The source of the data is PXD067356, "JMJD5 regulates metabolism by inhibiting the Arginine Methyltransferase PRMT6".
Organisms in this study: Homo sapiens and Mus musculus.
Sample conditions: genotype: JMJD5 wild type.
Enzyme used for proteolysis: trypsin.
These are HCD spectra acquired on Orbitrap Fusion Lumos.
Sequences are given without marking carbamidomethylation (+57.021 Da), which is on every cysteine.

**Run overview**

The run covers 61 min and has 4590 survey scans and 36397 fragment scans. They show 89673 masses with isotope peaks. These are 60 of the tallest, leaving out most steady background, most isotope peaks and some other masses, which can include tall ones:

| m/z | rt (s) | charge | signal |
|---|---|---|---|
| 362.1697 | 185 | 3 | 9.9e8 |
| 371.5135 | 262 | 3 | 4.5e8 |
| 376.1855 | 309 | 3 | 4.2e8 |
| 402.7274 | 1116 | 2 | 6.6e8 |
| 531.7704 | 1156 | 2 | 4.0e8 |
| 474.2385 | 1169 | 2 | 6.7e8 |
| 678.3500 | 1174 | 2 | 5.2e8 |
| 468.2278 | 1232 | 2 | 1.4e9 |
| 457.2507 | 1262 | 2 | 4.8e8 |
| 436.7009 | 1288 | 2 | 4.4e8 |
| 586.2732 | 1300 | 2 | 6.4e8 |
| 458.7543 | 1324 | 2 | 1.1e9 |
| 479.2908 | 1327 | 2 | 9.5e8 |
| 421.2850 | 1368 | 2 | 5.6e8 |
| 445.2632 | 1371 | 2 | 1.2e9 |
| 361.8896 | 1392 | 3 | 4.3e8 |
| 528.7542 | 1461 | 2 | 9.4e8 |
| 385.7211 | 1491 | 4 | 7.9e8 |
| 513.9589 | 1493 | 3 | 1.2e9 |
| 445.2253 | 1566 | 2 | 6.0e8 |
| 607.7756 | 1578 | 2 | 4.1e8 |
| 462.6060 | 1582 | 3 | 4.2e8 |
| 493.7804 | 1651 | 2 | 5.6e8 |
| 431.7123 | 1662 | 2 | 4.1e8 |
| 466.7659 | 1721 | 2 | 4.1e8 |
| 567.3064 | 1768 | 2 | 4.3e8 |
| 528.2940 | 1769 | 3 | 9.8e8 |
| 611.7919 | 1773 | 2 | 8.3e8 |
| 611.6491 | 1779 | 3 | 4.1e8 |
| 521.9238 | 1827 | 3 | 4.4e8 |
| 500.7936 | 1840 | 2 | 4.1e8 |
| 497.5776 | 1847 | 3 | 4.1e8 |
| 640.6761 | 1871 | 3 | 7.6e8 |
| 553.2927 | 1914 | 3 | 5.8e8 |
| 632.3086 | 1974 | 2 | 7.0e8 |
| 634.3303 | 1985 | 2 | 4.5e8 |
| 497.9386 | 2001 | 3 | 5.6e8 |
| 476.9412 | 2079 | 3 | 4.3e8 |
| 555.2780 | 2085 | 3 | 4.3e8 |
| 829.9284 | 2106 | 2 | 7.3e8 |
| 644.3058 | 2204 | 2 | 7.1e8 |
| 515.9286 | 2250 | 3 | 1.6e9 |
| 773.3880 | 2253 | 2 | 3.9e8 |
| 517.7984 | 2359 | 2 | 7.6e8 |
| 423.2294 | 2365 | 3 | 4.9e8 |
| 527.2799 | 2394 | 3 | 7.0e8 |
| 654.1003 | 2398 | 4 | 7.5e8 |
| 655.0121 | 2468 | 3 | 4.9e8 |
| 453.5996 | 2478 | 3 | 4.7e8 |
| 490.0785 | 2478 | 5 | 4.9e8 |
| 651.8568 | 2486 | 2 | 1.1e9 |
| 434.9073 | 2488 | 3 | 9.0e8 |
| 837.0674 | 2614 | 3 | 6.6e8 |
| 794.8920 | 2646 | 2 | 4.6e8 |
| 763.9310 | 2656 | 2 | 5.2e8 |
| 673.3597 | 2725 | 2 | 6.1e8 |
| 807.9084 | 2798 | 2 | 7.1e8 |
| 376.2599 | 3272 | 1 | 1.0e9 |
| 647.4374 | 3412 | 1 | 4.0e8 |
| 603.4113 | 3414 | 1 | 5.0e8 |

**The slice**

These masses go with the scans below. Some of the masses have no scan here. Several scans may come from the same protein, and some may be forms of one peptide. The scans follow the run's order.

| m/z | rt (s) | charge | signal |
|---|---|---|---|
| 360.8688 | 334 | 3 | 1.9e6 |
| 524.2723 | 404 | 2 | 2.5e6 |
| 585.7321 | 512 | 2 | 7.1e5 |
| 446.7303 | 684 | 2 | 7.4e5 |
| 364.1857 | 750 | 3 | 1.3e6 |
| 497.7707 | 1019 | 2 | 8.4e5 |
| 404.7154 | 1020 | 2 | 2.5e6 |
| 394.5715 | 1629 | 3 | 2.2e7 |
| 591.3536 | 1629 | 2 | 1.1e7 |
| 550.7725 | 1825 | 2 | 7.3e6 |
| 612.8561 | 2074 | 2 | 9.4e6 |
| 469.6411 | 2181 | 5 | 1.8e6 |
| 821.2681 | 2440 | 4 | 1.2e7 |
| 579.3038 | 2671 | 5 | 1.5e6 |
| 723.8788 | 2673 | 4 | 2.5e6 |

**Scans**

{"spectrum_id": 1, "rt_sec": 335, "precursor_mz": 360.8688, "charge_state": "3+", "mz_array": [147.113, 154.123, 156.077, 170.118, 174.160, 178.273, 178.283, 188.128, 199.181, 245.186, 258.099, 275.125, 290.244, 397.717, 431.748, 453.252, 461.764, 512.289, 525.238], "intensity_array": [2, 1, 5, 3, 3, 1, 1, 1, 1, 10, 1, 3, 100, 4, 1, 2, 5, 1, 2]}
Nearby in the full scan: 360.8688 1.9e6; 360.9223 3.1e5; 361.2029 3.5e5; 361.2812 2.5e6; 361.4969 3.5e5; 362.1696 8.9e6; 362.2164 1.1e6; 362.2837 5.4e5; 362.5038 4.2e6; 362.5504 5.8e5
Match: GTVRYSRNK (confidence 0.90)
From: Nuclear protein localization protein 4 homolog (NPLOC4, Q8TAT6)
Annotation:
y1	147.11
y7-17(2+)	453.25
y7(2+)	461.76
y8(2+)	512.29

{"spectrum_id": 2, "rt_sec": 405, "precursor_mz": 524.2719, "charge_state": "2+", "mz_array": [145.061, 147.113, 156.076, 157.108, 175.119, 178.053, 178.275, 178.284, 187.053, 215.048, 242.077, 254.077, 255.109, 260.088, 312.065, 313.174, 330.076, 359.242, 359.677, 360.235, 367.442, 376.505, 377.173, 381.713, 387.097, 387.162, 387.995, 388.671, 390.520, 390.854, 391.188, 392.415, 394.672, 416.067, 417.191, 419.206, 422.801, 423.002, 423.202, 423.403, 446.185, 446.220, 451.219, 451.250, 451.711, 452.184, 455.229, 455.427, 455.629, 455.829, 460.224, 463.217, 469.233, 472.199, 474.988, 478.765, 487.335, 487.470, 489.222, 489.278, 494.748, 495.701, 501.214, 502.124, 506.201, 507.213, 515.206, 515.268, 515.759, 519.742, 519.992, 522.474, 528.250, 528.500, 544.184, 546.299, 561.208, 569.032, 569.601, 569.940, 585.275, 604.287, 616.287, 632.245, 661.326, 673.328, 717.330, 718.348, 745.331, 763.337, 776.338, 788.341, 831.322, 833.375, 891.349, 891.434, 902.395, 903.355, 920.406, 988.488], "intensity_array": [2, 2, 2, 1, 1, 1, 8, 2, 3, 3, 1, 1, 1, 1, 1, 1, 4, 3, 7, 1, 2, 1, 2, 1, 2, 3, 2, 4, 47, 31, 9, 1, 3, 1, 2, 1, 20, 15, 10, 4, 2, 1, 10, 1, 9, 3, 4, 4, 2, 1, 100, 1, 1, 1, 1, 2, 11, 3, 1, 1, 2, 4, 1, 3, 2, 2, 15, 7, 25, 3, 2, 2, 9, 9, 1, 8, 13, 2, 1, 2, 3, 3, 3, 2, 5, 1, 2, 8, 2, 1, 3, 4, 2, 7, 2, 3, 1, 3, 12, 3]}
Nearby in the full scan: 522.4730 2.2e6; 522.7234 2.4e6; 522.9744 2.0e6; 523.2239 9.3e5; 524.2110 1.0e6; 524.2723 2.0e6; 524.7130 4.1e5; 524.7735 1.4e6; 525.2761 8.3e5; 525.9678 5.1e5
Match: RCEDALRK (confidence 0.90)
From: Dedicator of cytokinesis protein 7 (DOCK7, Q96N67)
Annotation:
y1	147.11
b3	446.19
y7(2+)	446.22
b7(2+)	451.22
y4	487.34
parent-18(2+)	515.27
parent-17(2+)	515.76
b4-17	544.18
b4	561.21
b5	632.25
a6	717.33
b6	745.33
y7	891.43

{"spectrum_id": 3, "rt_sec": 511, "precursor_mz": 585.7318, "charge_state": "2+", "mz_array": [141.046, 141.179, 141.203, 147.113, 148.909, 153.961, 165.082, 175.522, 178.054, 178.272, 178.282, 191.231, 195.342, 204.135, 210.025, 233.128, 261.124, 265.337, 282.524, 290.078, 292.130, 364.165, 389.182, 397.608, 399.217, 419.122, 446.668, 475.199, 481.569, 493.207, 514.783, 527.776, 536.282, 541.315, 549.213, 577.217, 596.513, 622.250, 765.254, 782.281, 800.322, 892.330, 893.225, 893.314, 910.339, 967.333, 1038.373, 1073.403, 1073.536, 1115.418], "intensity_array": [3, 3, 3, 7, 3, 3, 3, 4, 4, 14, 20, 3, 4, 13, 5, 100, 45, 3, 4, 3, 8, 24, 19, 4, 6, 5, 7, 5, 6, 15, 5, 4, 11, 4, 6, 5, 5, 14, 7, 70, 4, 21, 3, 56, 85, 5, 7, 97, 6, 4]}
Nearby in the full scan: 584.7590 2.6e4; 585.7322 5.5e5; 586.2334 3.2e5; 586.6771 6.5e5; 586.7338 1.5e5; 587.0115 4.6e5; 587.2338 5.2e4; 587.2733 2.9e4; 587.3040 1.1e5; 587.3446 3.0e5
Match: PYQCEECGK (confidence 0.99)
From: Zinc finger protein 195 (ZNF195, O14628) (or a close relative)
Annotation:
y1	147.11
y2	204.14
a2	233.13
b2	261.12
internal YQ	292.13
y3	364.17
b3	389.18
internal CEE	419.12
y7-18(2+)	446.67
y4-18	475.20
y4	493.21
b4	549.21
parent-17(2+)	577.22
y5	622.25
y6-17	765.25
y6	782.28
y7-18	892.33
y7-17	893.31
y7	910.34
b7	967.33
y8	1073.40

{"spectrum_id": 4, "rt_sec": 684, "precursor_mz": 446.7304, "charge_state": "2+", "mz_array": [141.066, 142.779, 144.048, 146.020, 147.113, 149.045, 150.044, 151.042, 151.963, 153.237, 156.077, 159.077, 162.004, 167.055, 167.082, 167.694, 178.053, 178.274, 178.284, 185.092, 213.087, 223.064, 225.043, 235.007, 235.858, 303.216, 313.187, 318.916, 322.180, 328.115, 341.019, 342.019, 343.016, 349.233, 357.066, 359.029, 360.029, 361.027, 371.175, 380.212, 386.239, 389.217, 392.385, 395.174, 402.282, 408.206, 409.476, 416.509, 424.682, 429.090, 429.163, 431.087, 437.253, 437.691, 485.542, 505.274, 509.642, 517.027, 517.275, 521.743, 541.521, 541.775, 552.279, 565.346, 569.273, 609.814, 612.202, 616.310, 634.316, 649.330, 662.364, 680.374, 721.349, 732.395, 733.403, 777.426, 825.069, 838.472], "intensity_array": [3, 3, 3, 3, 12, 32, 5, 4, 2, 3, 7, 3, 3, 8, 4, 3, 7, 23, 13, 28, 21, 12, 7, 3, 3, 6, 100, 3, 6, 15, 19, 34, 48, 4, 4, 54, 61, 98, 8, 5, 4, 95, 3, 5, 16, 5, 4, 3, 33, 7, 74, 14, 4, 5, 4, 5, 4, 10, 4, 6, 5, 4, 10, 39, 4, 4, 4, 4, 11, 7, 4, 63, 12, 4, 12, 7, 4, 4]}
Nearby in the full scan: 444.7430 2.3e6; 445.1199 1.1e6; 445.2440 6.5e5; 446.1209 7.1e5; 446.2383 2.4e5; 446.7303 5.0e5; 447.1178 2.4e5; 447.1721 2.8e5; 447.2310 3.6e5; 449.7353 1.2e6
Match: DPDYVRK (confidence 0.99)
From: Vascular endothelial growth factor receptor 3 (FLT4, P35916) (or a close relative)
Annotation:
y1	147.11
a2	185.09
b2	213.09
y2	303.22
b3	328.12
y6-18(2+)	380.21
y6(2+)	389.22
y3	402.28
y4	565.35
y5-18	662.36
y5	680.37
y6	777.43

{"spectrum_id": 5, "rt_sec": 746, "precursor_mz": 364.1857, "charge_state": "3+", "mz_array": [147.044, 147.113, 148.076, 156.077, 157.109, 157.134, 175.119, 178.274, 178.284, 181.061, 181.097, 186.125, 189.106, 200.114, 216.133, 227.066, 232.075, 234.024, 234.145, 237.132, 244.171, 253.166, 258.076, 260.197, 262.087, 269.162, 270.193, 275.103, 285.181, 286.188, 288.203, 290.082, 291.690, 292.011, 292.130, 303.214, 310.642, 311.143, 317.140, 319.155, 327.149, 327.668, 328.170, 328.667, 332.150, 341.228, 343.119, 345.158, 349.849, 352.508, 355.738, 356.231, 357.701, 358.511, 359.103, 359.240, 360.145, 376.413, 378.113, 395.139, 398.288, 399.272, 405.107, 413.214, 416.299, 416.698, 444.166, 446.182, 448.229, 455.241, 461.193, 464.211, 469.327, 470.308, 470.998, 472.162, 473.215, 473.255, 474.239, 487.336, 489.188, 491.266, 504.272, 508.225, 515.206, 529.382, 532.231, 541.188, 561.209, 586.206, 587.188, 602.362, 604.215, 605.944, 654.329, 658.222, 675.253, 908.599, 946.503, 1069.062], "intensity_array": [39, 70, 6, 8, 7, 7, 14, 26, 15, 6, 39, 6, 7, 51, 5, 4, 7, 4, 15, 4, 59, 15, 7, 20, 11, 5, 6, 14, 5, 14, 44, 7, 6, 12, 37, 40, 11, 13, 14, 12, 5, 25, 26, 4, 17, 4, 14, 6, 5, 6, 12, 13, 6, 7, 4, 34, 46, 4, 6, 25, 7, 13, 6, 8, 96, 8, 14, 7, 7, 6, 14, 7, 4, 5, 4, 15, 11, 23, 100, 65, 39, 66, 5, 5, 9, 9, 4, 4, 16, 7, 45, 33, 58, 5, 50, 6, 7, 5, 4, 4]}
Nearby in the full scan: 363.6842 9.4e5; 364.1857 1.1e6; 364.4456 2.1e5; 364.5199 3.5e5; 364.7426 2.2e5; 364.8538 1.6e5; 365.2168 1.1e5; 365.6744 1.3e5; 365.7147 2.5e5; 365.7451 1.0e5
Against scan 2, the neutral mass is about 43.01 Da heavier. Recurring here: scan 2's y1 and y4. Shifted by that mass: that scan's b3 to 489.19, b4 to 604.22, b5 to 675.25.
Match: [Carbamyl]-RCEDALRK (confidence 0.90)
From: Dedicator of cytokinesis protein 7 (DOCK7, Q96N67)
Annotation:
y1	147.11
b1	200.11
y4(2+)	244.17
internal CE-28	262.09
internal LR	270.19
y2-17	286.19
internal CE	290.08
y2	303.21
a2	332.15
internal ALR	341.23
b2-17	343.12
parent-17(3+)	358.51
b2	360.15
y3-18	398.29
y3-17	399.27
internal CED	405.11
y3	416.30
a3	461.19
b7-17(2+)	464.21
y4-18	469.33
y4-17	470.31
b3-17	472.16
y4	487.34
b3	489.19
b4-18	586.21
b4-17	587.19
y5	602.36
b4	604.22
b5-17	658.22
b5	675.25

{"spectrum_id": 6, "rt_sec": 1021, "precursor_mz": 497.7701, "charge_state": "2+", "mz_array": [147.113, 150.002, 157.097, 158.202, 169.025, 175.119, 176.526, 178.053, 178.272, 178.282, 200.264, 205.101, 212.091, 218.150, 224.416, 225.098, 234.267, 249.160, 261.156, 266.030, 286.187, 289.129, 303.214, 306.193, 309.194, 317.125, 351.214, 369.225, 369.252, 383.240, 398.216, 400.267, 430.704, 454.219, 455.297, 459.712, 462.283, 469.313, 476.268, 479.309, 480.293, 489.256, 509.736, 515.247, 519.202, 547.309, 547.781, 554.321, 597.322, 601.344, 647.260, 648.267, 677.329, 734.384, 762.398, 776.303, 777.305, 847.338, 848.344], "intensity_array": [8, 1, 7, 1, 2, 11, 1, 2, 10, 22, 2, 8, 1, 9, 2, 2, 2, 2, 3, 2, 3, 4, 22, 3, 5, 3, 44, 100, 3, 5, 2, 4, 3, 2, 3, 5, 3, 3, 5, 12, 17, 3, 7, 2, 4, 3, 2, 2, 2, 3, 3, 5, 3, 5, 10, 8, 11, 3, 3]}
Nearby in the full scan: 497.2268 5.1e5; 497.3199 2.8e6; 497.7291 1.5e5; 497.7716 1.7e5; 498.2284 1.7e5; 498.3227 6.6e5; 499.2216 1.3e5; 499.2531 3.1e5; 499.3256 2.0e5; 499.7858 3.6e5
Match: [Carbamyl]-LFRHHNK (confidence 0.35)
From: Dedicator of cytokinesis protein 7 (DOCK7, Q96N67) (or a close relative), if the peptide is right
Annotation:
y1	147.11
b1	157.10
y2	261.16
y3	398.22
parent-17(2+)	489.26
b4	597.32
b5	734.38

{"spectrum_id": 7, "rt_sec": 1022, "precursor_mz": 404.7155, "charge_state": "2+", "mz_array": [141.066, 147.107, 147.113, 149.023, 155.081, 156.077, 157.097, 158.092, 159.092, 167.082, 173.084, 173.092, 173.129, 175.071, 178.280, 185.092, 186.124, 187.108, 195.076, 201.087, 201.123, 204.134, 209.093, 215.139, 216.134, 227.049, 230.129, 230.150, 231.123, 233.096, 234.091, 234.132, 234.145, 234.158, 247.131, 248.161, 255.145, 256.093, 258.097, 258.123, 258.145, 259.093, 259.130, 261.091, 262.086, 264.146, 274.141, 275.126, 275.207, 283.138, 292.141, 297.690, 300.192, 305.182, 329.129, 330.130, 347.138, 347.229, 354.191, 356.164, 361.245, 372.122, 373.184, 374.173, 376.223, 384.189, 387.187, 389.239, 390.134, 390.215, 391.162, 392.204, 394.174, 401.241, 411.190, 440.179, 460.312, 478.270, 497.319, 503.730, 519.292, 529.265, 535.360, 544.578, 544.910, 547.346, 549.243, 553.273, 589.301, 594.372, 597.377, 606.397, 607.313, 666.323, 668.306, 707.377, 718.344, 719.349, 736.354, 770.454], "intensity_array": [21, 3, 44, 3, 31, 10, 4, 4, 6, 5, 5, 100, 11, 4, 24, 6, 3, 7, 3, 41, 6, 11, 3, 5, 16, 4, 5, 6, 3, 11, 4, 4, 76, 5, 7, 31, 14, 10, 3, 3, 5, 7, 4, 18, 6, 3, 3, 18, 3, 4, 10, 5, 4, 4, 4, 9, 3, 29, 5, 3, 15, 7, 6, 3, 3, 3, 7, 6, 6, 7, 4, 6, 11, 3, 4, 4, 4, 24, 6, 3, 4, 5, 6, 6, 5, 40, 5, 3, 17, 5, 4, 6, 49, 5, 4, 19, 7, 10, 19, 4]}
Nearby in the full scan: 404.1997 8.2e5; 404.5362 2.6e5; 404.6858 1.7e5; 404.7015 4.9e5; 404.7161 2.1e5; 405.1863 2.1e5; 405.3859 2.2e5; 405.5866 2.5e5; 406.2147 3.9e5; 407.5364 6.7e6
Match: TCSVLTK (confidence 0.98)
From: Zinc finger protein 195 (ZNF195, O14628)
Annotation:
y1	147.11
y2-18	230.15
a2	234.09
y2	248.16
b2	262.09
y6(2+)	354.19
y3	361.25
y4	460.31
y5	547.35
y6	707.38

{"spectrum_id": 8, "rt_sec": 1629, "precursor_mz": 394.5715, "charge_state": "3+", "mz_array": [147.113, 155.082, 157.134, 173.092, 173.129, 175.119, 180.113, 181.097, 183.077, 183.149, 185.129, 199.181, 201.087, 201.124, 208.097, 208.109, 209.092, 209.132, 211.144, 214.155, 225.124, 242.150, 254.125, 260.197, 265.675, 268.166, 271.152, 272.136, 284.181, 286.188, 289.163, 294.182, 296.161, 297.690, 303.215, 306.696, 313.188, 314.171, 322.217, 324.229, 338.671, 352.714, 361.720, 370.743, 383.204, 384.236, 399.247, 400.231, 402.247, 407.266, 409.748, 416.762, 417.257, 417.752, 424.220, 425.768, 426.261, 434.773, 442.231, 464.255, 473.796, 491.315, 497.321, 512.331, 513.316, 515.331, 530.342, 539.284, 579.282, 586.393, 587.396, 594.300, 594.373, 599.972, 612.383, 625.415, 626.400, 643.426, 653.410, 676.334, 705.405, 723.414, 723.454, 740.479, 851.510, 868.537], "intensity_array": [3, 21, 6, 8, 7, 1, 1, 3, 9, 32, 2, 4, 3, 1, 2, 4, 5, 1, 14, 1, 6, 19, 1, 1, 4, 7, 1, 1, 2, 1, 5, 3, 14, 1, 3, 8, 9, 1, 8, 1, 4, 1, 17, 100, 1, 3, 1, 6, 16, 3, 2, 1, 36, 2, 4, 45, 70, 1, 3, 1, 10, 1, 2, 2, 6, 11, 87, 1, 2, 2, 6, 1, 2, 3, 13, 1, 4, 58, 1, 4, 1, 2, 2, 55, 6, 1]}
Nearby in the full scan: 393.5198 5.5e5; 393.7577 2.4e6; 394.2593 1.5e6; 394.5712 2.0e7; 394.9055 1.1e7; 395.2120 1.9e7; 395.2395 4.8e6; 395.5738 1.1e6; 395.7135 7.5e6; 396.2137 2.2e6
Match: EALQPLINRK (confidence 0.99)
From: Dedicator of cytokinesis protein 7 (DOCK7, Q96N67)
Annotation:
y1	147.11
internal AL-28	157.13
a2	173.09
b2-18	183.08
internal PL-28	183.15
internal AL	185.13
b2	201.09
y3(2+)	209.13
internal PL	211.14
internal LQ-28	214.16
internal LQ	242.15
y4(2+)	265.68
internal NR	271.15
y2-17	286.19
b3-18	296.16
y2	303.22
internal ALQ	313.19
b3	314.17
y5(2+)	322.22
internal PLI	324.23
y6(2+)	370.74
internal INR	384.24
y3-18	399.25
y3-17	400.23
y3	417.26
b4-18	424.22
y7-17(2+)	426.26
y7(2+)	434.77
b4	442.23
y8(2+)	491.32
internal LINR	497.32
y4-18	512.33
y4-17	513.32
y4	530.34
b5	539.28
internal PLINR	594.37
y5-17	626.40
y5	643.43
y6-17	723.45
y6	740.48
y7-17	851.51
y7	868.54

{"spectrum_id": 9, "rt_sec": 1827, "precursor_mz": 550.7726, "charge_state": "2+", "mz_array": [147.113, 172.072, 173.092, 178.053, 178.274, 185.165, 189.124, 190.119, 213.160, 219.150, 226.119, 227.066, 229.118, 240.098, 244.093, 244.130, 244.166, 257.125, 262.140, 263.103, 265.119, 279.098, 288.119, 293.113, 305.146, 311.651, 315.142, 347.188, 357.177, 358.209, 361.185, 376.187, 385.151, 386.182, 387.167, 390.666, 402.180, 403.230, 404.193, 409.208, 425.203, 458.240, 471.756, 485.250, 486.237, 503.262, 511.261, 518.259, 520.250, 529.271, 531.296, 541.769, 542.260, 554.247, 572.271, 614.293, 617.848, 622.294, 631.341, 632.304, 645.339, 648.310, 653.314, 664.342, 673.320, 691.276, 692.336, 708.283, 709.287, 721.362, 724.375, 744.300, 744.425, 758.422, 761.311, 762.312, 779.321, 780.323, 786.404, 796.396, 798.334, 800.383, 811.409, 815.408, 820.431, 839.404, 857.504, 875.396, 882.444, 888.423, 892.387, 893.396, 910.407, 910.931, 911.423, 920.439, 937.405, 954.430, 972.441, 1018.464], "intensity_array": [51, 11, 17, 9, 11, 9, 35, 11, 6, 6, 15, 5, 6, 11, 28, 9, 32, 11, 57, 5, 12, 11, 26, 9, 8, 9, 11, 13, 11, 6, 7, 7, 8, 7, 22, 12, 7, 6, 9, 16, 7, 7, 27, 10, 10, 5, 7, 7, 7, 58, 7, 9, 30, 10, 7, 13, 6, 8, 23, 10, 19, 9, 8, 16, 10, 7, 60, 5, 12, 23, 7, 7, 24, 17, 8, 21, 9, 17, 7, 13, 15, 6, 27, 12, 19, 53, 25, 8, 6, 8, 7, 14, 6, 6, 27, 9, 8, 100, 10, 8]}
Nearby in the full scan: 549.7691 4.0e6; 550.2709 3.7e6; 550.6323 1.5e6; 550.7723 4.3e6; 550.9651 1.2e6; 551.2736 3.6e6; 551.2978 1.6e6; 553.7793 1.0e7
Match: [Carbamyl]-DRITYFDK (confidence 0.90)
From: Dedicator of cytokinesis protein 7 (DOCK7, Q96N67)
Annotation:
y1	147.11
y2-18	244.13
y2	262.14
b2	315.14
y3	409.21
y7(2+)	471.76
b4-18	511.26
b4	529.27
parent-18(2+)	541.77
parent-17(2+)	542.26
y4	572.27
a5	664.34
y5	673.32
b5	692.34
y6	786.40
a6	811.41
b6	839.40
b7-17	937.41
b7	954.43

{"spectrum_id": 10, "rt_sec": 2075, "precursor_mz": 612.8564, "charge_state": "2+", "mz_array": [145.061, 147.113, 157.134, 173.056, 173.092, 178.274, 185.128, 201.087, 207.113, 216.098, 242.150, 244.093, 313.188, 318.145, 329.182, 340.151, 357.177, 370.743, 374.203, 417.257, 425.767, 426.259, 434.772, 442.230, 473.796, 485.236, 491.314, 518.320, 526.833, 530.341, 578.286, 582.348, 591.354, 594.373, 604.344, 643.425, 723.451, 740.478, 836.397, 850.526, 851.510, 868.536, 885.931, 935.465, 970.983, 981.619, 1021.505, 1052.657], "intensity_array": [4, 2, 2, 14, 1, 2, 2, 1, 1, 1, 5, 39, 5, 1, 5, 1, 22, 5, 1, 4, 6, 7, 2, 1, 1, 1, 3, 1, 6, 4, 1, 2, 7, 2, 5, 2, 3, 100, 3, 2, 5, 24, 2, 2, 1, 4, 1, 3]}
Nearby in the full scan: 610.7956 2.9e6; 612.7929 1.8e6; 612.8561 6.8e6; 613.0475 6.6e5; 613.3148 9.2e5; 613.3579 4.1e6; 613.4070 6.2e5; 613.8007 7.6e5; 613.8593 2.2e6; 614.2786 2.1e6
Compared with scan 8, this peptide measures about 43.01 Da heavier. The peaks in common include scan 8's y3, y4, y5, y6, y6(2+), y7, y7(2+) and y8(2+). Moved by the same mass: that scan's b2 to 244.09, b3 to 357.18, b4 to 485.24.
Match: [Carbamyl]-EALQPLINRK (confidence 0.90)
From: Dedicator of cytokinesis protein 7 (DOCK7, Q96N67)
Annotation:
a1	145.06
y1	147.11
internal AL-28	157.13
b1	173.06
internal AL	185.13
a2	216.10
internal LQ	242.15
b2	244.09
internal ALQ	313.19
a3	329.18
b3	357.18
y6(2+)	370.74
y3	417.26
y7-17(2+)	426.26
y7(2+)	434.77
b4	485.24
y8(2+)	491.31
y9-17(2+)	518.32
y9(2+)	526.83
y4	530.34
internal PLINR	594.37
parent-17(2+)	604.34
y5	643.43
y6-17	723.45
y6	740.48
y7-17	851.51
y7	868.54
y8	981.62
y9	1052.66

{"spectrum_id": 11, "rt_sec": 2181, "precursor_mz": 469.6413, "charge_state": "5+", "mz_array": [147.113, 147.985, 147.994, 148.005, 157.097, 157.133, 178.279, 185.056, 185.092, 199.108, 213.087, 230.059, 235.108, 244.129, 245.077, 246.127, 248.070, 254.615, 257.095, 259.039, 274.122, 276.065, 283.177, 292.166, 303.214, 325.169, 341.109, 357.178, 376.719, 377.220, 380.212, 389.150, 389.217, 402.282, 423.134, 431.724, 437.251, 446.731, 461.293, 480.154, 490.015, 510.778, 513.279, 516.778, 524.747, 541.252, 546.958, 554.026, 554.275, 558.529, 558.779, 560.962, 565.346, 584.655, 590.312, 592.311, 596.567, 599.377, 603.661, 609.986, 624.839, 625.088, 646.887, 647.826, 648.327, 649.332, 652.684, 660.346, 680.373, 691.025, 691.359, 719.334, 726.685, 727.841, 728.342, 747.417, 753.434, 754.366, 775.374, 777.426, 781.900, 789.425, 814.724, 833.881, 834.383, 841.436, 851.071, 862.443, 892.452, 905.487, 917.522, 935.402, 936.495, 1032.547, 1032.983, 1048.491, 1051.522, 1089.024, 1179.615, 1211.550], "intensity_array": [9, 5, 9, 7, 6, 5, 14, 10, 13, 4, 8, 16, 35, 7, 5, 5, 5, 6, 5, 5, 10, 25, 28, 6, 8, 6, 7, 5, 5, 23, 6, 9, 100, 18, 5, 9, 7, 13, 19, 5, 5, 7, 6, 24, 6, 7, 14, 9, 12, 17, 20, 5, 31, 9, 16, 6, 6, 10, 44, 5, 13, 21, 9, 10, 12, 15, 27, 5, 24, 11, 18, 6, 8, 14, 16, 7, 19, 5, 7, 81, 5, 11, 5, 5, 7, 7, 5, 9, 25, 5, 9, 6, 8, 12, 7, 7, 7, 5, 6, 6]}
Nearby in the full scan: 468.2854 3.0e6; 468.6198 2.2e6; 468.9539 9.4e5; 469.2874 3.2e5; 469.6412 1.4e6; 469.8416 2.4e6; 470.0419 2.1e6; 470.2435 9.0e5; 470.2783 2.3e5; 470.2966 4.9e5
Compared with scan 4, this peptide measures about 1451.72 Da heavier. The peaks in common include scan 4's y1, y2, y3, y4, y5, y6 and y6(2+).
Match: ICDFGLARDIYKDPDYVRK (confidence 0.99)
From: Vascular endothelial growth factor receptor 3 (FLT4, P35916) (or a close relative)
Annotation:
y1	147.11
internal DP-28	185.09
internal DP	213.09
internal KD	244.13
a2	246.13
internal CD-28	248.07
b2	274.12
internal CD	276.07
y4(2+)	283.18
internal YK	292.17
y2	303.21
y6-18(2+)	380.21
b3	389.15
y6(2+)	389.22
y3	402.28
internal CDF	423.13
y7(2+)	446.73
internal CDFG	480.15
y8(2+)	510.78
b9(2+)	524.75
y13(3+)	546.96
y4	565.35
y14(3+)	584.66
y9(2+)	592.31
y15(3+)	603.66
y16(3+)	652.68
y5	680.37
y17(3+)	691.03
y17(3+) isotope	691.36
b13-18(2+)	775.37
y6	777.43
y7	892.45
b9	1048.49

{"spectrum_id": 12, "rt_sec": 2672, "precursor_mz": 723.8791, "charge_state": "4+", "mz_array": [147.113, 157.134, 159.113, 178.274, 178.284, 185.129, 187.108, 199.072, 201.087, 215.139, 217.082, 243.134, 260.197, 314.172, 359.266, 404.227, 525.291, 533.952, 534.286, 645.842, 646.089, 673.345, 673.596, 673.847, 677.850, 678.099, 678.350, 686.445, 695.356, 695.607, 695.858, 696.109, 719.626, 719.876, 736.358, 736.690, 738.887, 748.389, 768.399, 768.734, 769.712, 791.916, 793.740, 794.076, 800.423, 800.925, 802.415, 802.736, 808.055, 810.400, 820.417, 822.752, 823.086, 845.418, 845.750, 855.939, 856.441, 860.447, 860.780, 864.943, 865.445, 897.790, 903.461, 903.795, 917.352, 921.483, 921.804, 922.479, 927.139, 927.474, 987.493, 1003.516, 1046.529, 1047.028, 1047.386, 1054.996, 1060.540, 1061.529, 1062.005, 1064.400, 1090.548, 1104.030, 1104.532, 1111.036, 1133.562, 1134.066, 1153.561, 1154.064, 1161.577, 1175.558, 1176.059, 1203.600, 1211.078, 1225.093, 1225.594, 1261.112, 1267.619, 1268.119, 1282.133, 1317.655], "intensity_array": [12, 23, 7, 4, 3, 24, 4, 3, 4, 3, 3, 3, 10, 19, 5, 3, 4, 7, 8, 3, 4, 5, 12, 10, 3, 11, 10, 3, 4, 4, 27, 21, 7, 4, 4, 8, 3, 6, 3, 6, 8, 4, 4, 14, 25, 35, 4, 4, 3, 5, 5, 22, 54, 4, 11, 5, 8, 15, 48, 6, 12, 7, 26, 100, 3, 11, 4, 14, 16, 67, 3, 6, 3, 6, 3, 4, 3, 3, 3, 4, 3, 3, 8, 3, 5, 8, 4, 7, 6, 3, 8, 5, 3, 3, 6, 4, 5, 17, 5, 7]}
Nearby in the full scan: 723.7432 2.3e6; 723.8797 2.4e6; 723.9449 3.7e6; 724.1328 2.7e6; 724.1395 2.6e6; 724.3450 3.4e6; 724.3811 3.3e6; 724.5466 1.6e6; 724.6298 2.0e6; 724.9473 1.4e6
Match: LAEISHRLEGFYGERFGEDVVEVIK (confidence 0.99)
From: Dedicator of cytokinesis protein 7 (DOCK7, Q96N67)
Annotation:
y1	147.11
a2	157.13
b2	185.13
y2	260.20
b3	314.17
y3	359.27
b7(2+)	404.23
b9(2+)	525.29
y23(4+)	677.85
y6	686.45
y24(4+)	695.61
parent-17(4+)	719.63
parent-17(4+) isotope	719.88
b19(3+)	736.36
b19(3+) isotope	736.69
y13(2+)	738.89
y20(3+)	793.74
y14(2+)	820.42
y21(3+)	822.75
y21(3+) isotope	823.09
b22(3+)	845.42
b22(3+) isotope	845.75
y22(3+)	860.45
y23(3+)	903.46
y24(3+)	927.14
b19(2+)	1104.03
b19(2+) isotope	1104.53
b20(2+)	1153.56
b20(2+) isotope	1154.06
b22(2+)	1267.62

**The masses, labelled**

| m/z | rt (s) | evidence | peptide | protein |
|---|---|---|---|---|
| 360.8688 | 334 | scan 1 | GTVRYSRNK | NPLOC4 |
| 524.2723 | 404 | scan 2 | RCEDALRK | DOCK7 |
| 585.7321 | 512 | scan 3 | PYQCEECGK | ZNF195 (or a close relative) |
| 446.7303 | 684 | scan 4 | DPDYVRK | FLT4 (or a close relative) |
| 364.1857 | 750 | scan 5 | [Carbamyl]-RCEDALRK | DOCK7 |
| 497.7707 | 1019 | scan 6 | [Carbamyl]-LFRHHNK (only a guess) | DOCK7 (or a close relative), if the peptide is right |
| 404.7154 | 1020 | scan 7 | TCSVLTK | ZNF195 |
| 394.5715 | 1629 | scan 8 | EALQPLINRK | DOCK7 |
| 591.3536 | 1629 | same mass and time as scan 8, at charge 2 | EALQPLINRK | DOCK7 |
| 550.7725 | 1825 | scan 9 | [Carbamyl]-DRITYFDK | DOCK7 |
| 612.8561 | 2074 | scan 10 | [Carbamyl]-EALQPLINRK | DOCK7 |
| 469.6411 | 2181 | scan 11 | ICDFGLARDIYKDPDYVRK | FLT4 (or a close relative) |
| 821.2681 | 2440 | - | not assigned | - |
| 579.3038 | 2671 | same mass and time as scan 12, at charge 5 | LAEISHRLEGFYGERFGEDVVEVIK | DOCK7 |
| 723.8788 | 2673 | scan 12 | LAEISHRLEGFYGERFGEDVVEVIK | DOCK7 |

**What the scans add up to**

- Scans 2, 5, 8, 9, 10 and 12: 4 peptides of Dedicator of cytokinesis protein 7 (DOCK7, Q96N67). These scans cover residues 1870-1894, 1927-1934, 2071-2078 and 2103-2112 of its 2140 residues. Scan 6 may belong here too.
- Scans 3 and 7: 2 peptides of Zinc finger protein 195 (ZNF195, O14628). These scans cover residues 311-317 and 465-473 of its 629 residues. 1 of the peptides could also come from a close relative.
- Scans 4 and 11: 2 peptides of Vascular endothelial growth factor receptor 3 (FLT4, P35916). These scans cover residues 1053-1071 of its 1363 residues. Each could also come from a close relative.